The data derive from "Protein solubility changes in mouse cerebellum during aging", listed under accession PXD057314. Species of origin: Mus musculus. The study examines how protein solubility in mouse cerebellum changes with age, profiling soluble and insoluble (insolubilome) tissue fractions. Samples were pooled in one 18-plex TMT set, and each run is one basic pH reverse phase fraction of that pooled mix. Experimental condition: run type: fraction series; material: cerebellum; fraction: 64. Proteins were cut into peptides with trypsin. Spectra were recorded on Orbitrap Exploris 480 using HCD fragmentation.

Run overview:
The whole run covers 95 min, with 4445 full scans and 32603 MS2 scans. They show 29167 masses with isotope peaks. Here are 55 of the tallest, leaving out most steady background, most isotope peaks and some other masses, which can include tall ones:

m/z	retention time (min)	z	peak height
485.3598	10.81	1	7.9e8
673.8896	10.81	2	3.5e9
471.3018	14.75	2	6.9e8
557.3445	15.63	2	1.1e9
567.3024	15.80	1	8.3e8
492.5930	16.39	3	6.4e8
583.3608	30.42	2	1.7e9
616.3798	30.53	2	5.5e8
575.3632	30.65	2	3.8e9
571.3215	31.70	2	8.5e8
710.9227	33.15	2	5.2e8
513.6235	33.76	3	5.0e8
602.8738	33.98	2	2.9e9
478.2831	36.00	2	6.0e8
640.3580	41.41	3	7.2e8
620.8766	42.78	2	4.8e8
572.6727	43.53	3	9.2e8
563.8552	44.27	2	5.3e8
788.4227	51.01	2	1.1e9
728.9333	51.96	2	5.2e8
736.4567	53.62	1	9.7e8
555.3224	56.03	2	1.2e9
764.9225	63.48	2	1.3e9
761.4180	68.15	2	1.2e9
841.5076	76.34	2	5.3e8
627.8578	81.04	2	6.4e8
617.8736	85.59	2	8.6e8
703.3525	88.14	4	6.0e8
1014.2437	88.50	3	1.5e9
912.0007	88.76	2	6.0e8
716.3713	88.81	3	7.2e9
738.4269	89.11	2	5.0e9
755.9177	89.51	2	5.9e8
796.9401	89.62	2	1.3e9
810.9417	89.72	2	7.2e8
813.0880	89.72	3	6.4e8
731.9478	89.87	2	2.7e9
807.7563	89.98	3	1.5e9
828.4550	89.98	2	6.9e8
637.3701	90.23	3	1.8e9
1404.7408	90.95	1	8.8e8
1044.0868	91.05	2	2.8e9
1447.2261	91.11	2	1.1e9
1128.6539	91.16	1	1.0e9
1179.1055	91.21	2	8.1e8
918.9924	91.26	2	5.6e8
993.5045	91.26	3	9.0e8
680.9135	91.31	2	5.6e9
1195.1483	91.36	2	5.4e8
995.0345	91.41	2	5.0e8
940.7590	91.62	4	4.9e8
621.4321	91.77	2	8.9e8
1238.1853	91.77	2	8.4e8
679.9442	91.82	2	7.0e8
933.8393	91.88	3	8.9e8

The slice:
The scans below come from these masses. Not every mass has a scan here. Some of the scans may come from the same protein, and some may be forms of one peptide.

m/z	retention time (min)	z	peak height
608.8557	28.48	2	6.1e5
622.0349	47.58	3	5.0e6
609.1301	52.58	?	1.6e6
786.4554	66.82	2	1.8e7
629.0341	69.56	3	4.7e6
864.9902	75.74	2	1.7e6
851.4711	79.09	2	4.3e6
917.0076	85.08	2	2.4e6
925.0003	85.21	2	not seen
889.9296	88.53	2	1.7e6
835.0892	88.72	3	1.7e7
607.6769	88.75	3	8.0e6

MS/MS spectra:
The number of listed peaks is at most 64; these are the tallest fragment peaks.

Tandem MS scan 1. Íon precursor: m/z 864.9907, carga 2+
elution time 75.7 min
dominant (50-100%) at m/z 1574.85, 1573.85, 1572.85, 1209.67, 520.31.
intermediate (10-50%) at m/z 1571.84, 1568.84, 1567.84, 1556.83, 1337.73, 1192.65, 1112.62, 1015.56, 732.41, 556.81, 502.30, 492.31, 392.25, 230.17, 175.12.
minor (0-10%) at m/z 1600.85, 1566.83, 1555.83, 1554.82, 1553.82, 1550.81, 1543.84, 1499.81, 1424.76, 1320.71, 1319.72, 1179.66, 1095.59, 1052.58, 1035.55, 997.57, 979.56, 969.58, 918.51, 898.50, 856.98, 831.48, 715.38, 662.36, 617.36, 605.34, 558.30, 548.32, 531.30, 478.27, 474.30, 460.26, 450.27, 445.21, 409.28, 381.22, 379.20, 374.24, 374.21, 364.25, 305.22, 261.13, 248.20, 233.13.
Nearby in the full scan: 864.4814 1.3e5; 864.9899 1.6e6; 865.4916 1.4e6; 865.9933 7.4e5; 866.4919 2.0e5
Fragment assignments: 175.12 (y1), 233.13 (int. PY-CO), 261.13 (int. PY), 305.22 (tag ion), 364.25 (a1), 374.21 (int. PYI), 379.20 (int. PPPS), 381.22 (int. PPSV), 392.25 (b1), 445.21 (int. PSPY), 478.27 (int. PPPSV), 492.31 (a2), 502.30 (b2-H2O), 520.31 (b2), 531.30 (y4-NH3), 548.32 (y4), 556.81 (y10++), 558.30 (int. PSPYI), 605.34 (y11++), 617.36 (b3), 715.38 (y6-NH3), 732.41 (y6), 831.48 (y7), 898.50 (b6), 918.51 (y8), 969.58 (a7), 979.56 (b7-H2O), 997.57 (b7), 1015.56 (y9), 1095.59 (y10-NH3), 1112.62 (y10), 1192.65 (y11-NH3), 1209.67 (y11), 1319.72 (y12-H2O), 1320.71 (y12-NH3), 1337.73 (y12)
Peptide candidates:
- [+304.2071]-SQPPPSVPSPYIR (confidence 99%)
Source protein: Protein TANC1 (Tanc1, Q0VGY8)

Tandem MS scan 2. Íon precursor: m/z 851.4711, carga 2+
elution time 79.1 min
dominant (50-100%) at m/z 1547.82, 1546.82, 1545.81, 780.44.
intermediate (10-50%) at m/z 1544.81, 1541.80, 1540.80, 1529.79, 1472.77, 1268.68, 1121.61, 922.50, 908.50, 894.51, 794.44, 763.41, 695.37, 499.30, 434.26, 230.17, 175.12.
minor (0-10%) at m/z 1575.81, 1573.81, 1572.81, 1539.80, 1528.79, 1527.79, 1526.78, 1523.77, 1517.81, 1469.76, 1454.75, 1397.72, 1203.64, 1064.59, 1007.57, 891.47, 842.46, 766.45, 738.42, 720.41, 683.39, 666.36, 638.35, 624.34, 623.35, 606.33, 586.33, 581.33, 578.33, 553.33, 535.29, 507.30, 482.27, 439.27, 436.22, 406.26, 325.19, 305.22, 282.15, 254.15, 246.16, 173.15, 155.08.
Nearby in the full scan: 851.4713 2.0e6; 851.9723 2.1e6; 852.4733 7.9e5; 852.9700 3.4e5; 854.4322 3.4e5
Fragment assignments: 175.12 (y1), 246.16 (y2), 254.15 (int. PGV), 282.15 (int. PPS), 305.22 (tag ion), 325.19 (int. VGAP), 406.26 (a1), 434.26 (b1), 436.22 (int. PPSPG), 482.27 (y5-NH3), 499.30 (y5), 535.29 (int. PPSPGV), 553.33 (a2), 581.33 (b2), 586.33 (y6), 638.35 (b3), 666.36 (y7-NH3), 683.39 (y7), 695.37 (b4), 763.41 (y8-NH3), 766.45 (a5), 780.44 (y8), 794.44 (b5), 842.46 (p-H2O++), 891.47 (y10-NH3), 894.51 (a7), 908.50 (y10), 922.50 (b7), 1007.57 (y11), 1064.59 (y12), 1121.61 (y13), 1203.64 (b10), 1268.68 (y14)
Peptide candidates:
- [+304.2071]-EFGGVGAPPSPGVAR (confidence 99%)
Source protein: Synaptojanin-1 (Synj1, Q8CHC4)

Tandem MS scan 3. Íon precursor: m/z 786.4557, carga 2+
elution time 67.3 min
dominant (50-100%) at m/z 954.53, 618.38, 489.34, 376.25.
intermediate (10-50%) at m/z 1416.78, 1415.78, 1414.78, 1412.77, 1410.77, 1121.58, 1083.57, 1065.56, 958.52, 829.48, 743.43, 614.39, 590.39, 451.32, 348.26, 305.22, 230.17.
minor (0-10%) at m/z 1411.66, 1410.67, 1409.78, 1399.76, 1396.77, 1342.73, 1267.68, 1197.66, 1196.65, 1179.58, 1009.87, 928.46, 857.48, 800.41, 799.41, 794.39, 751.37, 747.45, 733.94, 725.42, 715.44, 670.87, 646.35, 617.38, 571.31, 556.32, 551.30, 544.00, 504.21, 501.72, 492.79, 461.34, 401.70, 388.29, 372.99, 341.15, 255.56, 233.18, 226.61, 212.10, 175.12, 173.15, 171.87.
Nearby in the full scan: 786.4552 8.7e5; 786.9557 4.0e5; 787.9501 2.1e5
Fragment assignments: 212.10 (int. PN), 305.22 (tag ion), 341.15 (int. EPN), 348.26 (a1), 376.25 (b1), 451.32 (y1), 461.34 (a2), 489.34 (b2), 504.21 (int. PNEY), 590.39 (a3), 614.39 (y2), 618.38 (b3), 715.44 (b4), 725.42 (y3-H2O), 743.43 (y3), 829.48 (b5), 857.48 (y4), 954.53 (y5), 958.52 (b6), 1065.56 (y6-H2O), 1083.57 (y6), 1121.58 (b7), 1196.65 (y7)
Peptide candidates:
- [+304.2071]-AIEPNEYK[+304.2071] (confidence 99%)
Source protein: Gamma-glutamylcyclotransferase (Ggct, Q9D7X8)

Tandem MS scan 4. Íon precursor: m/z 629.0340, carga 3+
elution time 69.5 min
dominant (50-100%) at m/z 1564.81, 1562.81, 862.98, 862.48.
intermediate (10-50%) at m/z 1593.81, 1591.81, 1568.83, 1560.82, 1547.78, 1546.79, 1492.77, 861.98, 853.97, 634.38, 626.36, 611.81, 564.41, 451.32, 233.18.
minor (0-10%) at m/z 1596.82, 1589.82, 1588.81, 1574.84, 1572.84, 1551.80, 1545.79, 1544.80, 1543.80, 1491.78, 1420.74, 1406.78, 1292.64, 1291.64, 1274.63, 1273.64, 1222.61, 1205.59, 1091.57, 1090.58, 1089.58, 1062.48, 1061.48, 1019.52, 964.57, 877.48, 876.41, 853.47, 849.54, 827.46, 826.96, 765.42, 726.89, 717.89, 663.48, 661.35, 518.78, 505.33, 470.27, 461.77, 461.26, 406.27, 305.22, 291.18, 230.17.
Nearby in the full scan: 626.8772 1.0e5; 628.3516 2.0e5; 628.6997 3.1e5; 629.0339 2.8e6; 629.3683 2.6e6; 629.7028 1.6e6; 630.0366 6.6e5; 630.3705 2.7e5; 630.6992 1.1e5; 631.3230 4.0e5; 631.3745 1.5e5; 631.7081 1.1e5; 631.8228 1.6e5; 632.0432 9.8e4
Fragment assignments: 305.22 (tag ion), 406.27 (b1), 451.32 (y1), 461.26 (b5++), 461.77 (b5++ isotope), 505.33 (b2), 518.78 (b6++), 564.41 (y2), 611.81 (b8++), 626.36 (y8++), 634.38 (b3), 661.35 (b9++), 663.48 (y3), 717.89 (b10++), 765.42 (b4), 849.54 (y5), 964.57 (y6), 1019.52 (b6-NH3), 1205.59 (b8-NH3), 1222.61 (b8)
Peptide candidates:
- [+304.2071]-TVEMRDGEVIK[+304.2071] (confidence 99%)
Source protein: Glial fibrillary acidic protein (Gfap, P03995)

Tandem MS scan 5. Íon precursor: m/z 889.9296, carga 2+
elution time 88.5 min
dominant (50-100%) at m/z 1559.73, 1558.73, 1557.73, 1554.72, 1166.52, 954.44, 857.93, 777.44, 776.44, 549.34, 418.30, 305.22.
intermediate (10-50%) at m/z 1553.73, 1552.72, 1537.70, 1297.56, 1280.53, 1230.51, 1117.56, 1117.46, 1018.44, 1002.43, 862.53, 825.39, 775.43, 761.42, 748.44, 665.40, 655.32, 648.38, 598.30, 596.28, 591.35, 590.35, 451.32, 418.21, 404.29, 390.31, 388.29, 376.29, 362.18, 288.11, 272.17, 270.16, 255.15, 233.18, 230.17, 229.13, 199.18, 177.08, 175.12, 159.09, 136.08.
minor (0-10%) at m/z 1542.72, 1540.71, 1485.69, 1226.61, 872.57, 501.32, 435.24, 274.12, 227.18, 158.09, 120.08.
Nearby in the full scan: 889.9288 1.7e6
Fragment assignments: 136.08 (imm Y), 158.09 (y1-NH3), 175.12 (y1), 255.15 (y2-NH3), 272.17 (y2), 305.22 (tag ion), 390.31 (a1), 418.21 (y3-NH3), 418.30 (b1), 435.24 (y3), 549.34 (b2), 598.30 (y4), 761.42 (b4), 825.39 (y7-CH4SO), 857.93 (p-CH4SO++), 954.44 (y8-CH4SO), 1018.44 (y8), 1117.56 (b8-CH4SO), 1166.52 (y10-CH4SO), 1230.51 (y10), 1297.56 (y11-CH4SO)
Peptide candidates:
- [+304.2071]-LMPDEGSM[+15.9949]YYPR (confidence 99%)
Source protein: Ganglioside-induced differentiation-associated protein 1 (Gdap1, O88741)

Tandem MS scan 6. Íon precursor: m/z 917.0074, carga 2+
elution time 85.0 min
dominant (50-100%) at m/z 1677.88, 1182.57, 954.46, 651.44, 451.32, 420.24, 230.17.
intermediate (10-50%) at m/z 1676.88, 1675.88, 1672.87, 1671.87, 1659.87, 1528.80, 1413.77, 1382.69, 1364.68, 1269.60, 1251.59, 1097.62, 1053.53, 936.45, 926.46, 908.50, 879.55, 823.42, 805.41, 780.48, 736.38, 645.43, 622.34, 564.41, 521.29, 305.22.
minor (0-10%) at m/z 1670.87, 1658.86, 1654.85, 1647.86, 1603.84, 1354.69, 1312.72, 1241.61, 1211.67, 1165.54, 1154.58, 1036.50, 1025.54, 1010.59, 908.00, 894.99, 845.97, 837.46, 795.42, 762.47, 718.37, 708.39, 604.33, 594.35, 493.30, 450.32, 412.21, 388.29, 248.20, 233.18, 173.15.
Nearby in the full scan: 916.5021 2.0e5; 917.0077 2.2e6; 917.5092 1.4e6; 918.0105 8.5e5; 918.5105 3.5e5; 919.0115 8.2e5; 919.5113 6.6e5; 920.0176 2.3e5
Fragment assignments: 305.22 (tag ion), 420.24 (b1), 451.32 (y1), 493.30 (a2), 521.29 (b2), 564.41 (y2), 594.35 (a3), 604.33 (b3-H2O), 622.34 (b3), 651.44 (y3), 708.39 (a4), 718.37 (b4-H2O), 736.38 (b4), 762.47 (y4-H2O), 780.48 (y4), 795.42 (a5), 805.41 (b5-H2O), 823.42 (b5), 879.55 (y5), 908.00 (p-H2O++), 908.50 (p-H2O++ isotope), 926.46 (a6), 936.45 (b6-H2O), 954.46 (b6), 1010.59 (y6), 1025.54 (a7), 1036.50 (b7-NH3), 1053.53 (b7), 1097.62 (y7), 1154.58 (a8), 1165.54 (b8-NH3), 1182.57 (b8), 1211.67 (y8), 1241.61 (a9), 1251.59 (b9-H2O), 1269.60 (b9), 1312.72 (y9), 1354.69 (a10), 1364.68 (b10-H2O), 1382.69 (b10), 1413.77 (y10)
Peptide candidates:
- [+304.2071]-DTTNSMVESIK[+304.2071] (confidence 99%)
Source protein: Oxysterol-binding protein-related protein 9 (Osbpl9, A2A8Z1)

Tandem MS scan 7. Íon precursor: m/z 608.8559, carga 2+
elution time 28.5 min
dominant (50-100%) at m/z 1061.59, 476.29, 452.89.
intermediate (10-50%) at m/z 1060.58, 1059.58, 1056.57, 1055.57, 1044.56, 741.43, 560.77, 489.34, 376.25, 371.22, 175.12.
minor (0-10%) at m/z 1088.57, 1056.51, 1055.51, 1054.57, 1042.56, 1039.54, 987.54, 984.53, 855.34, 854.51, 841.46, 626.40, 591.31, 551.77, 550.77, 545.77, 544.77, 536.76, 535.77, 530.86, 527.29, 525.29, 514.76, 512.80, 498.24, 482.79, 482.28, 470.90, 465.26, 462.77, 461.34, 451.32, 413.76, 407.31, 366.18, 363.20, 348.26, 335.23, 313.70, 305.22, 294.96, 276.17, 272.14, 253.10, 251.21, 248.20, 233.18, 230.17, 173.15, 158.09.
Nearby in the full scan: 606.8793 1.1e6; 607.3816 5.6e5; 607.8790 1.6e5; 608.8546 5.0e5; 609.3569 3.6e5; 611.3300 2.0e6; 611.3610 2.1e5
Fragment assignments: 158.09 (y1-NH3), 175.12 (y1), 276.17 (y2), 305.22 (tag ion), 348.26 (a1), 363.20 (y3), 366.18 (int. IHD), 371.22 (b4++), 376.25 (b1), 461.34 (a2), 476.29 (y4), 489.34 (b2), 591.31 (y5), 626.40 (b3), 741.43 (b4), 841.46 (y7), 854.51 (b5)
Peptide candidates:
- [+304.2071]-AIHDLSTR (confidence 99%)
Source protein: Transmembrane protein 163 (Tmem163, Q8C996)

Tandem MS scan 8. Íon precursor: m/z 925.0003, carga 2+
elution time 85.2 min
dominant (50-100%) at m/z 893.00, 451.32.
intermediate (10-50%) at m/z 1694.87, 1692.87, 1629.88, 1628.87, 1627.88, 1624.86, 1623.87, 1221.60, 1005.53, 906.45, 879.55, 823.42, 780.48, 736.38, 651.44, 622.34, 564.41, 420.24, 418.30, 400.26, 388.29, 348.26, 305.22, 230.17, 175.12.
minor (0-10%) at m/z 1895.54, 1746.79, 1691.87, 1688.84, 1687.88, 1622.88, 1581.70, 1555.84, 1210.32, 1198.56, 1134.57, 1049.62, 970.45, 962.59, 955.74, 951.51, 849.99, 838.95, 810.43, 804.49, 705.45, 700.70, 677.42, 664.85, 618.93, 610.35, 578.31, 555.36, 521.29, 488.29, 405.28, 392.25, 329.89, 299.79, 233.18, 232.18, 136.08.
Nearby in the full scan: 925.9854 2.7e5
Against scan 6, this peptide measures about 15.99 Da heavier. Recurring here: scan 6's b3, b4, b5, y1, y2, y3, y4 and y5. Moved by the same mass: that scan's b6 to 970.45, b8 to 1198.56.
Fragment assignments: 305.22 (tag ion), 392.25 (a1), 420.24 (b1), 451.32 (y1), 521.29 (b2), 564.41 (y2), 622.34 (b3), 651.44 (y3), 736.38 (b4), 780.48 (y4), 823.42 (b5), 879.55 (y5), 893.00 (p-CH4SO++), 906.45 (b6-CH4SO), 962.59 (y6-CH4SO), 970.45 (b6), 1005.53 (b7-CH4SO), 1049.62 (y7-CH4SO), 1134.57 (b8-CH4SO), 1198.56 (b8), 1221.60 (b9-CH4SO)
Peptide candidates:
- [+304.2071]-DTTNSM[+15.9949]VESIK[+304.2071] (confidence 99%)
Source protein: Oxysterol-binding protein-related protein 9 (Osbpl9, A2A8Z1)

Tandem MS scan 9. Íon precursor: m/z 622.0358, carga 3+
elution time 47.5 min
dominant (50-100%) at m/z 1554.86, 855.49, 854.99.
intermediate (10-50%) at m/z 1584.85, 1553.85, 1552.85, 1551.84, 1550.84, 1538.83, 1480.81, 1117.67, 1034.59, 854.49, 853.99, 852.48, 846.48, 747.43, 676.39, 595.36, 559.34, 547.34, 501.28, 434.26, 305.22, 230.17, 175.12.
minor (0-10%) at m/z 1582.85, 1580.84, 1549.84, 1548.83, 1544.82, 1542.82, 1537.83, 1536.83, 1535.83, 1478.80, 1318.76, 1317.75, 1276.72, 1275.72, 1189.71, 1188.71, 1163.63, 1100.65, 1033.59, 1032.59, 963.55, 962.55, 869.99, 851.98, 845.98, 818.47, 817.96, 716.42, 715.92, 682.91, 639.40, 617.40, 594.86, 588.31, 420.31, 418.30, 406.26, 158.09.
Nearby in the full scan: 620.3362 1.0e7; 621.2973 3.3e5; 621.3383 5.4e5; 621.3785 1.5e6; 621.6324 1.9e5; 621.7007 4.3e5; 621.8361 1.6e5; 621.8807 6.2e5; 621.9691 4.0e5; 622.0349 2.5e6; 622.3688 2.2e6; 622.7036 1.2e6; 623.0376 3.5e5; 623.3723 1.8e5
Fragment assignments: 158.09 (y1-NH3), 175.12 (y1), 305.22 (tag ion), 406.26 (a1), 434.26 (b1), 501.28 (y5), 547.34 (b2), 559.34 (y8++), 588.31 (y6), 594.86 (y9++), 617.40 (int. PK[+304.2071]S), 676.39 (b3), 715.92 (y11++), 716.42 (y11++ isotope), 747.43 (b4), 1100.65 (y8-NH3), 1117.67 (y8), 1188.71 (y9), 1189.71 (y9 isotope), 1317.75 (y10), 1318.76 (y10 isotope)
Peptide candidates:
- [+304.2071]-EIEAPK[+304.2071]SPGTAR (confidence 99%)
Source protein: Synaptojanin-1 (Synj1, Q8CHC4)

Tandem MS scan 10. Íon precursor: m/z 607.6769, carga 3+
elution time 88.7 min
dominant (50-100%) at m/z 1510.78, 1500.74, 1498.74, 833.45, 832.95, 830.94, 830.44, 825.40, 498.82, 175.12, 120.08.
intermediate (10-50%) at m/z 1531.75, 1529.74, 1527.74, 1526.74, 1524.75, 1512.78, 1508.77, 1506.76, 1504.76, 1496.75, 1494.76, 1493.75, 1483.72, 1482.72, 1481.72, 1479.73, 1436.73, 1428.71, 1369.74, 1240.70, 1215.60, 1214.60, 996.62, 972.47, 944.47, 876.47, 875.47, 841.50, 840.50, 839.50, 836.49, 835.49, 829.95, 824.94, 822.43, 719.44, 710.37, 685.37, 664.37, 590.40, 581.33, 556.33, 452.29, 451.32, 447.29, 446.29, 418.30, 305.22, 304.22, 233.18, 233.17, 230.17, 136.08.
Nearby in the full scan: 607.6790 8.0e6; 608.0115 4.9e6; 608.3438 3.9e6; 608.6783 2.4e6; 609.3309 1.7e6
Fragment assignments: 120.08 (imm F), 175.12 (y1), 304.22 (y2++), 305.22 (tag ion), 452.29 (b1), 498.82 (y5++), 556.33 (y6++), 581.33 (b2), 590.40 (y2-NH3), 685.37 (y8++), 710.37 (b3), 719.44 (y3-NH3), 825.40 (b4), 944.47 (a5), 972.47 (b5), 996.62 (y5), 1214.60 (b7), 1215.60 (b7 isotope), 1240.70 (y7), 1369.74 (y8)
Peptide candidates:
- [+304.2071]-FEEDFIEK[+304.2071]R (confidence 99%)
Source protein: Sorting nexin-33 (Snx33, Q4VAA7)

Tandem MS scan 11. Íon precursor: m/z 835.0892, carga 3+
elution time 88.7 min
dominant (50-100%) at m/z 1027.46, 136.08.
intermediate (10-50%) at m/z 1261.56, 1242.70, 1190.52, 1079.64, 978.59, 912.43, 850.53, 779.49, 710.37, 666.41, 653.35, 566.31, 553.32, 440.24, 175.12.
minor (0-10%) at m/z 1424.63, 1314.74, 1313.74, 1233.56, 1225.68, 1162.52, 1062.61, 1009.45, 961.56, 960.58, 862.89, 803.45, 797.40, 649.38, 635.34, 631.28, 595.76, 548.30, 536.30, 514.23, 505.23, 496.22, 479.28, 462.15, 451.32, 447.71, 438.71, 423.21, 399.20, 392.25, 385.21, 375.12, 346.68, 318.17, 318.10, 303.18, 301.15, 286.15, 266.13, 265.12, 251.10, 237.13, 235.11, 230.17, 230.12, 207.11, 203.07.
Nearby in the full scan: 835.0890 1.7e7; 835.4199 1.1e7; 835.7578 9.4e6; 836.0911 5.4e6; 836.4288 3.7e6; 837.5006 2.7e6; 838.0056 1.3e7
Fragment assignments: 136.08 (imm Y), 175.12 (y1), 203.07 (int. SD), 207.11 (int. YA-CO), 230.12 (int. TQ), 235.11 (int. YA), 237.13 (int. YT-CO), 265.12 (int. YT), 266.13 (int. HQ), 286.15 (y2-NH3), 301.15 (int. TQA), 303.18 (y2), 318.10 (int. SDD), 375.12 (int. GSDD), 392.25 (b1), 423.21 (y3-NH3), 440.24 (y3), 479.28 (b2), 536.30 (y4-NH3), 548.30 (b3-H2O), 553.32 (y4), 566.31 (b3), 635.34 (b4-H2O), 649.38 (y5-NH3), 653.35 (b4), 666.41 (y5), 710.37 (b5), 779.49 (y6), 797.40 (b6), 850.53 (y7), 912.43 (b7), 961.56 (y8-NH3), 978.59 (y8), 1009.45 (b8-H2O), 1027.46 (b8), 1062.61 (y9-NH3), 1079.64 (y9), 1162.52 (a9), 1190.52 (b9), 1225.68 (y10-NH3), 1233.56 (a10), 1242.70 (y10), 1261.56 (b10), 1313.74 (y11), 1314.74 (y11 isotope), 1424.63 (b11)
Peptide candidates:
- [+304.2071]-SSSSGSDDYAYTQALLLHQR (confidence 99%)
Source protein: TGF-beta-activated kinase 1 and MAP3K7-binding protein 3 (Tab3, Q571K4)

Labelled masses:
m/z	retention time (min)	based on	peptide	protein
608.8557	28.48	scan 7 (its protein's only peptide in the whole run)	[+304.2071]-AIHDLSTR	Tmem163 (rests on one peptide)
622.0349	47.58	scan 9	[+304.2071]-EIEAPK[+304.2071]SPGTAR	Synj1
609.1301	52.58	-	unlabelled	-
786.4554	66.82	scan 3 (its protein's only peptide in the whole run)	[+304.2071]-AIEPNEYK[+304.2071]	Ggct (rests on one peptide)
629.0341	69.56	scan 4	[+304.2071]-TVEMRDGEVIK[+304.2071]	Gfap
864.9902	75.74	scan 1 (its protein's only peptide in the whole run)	[+304.2071]-SQPPPSVPSPYIR	Tanc1 (rests on one peptide)
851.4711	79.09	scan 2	[+304.2071]-EFGGVGAPPSPGVAR	Synj1
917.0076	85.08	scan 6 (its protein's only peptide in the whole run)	[+304.2071]-DTTNSMVESIK[+304.2071]	Osbpl9 (rests on one peptide)
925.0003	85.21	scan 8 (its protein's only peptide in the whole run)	[+304.2071]-DTTNSM[+15.9949]VESIK[+304.2071]	Osbpl9 (rests on one peptide)
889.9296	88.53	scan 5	[+304.2071]-LMPDEGSM[+15.9949]YYPR	Gdap1
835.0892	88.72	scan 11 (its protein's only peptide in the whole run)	[+304.2071]-SSSSGSDDYAYTQALLLHQR	Tab3 (rests on one peptide)
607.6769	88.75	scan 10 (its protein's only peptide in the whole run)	[+304.2071]-FEEDFIEK[+304.2071]R	Snx33 (rests on one peptide)

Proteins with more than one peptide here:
- Scans 2 and 9: 2 peptides of Synaptojanin-1 (Synj1, Q8CHC4). These scans cover residues 1138-1152 and 1154-1165 of its 1574 residues.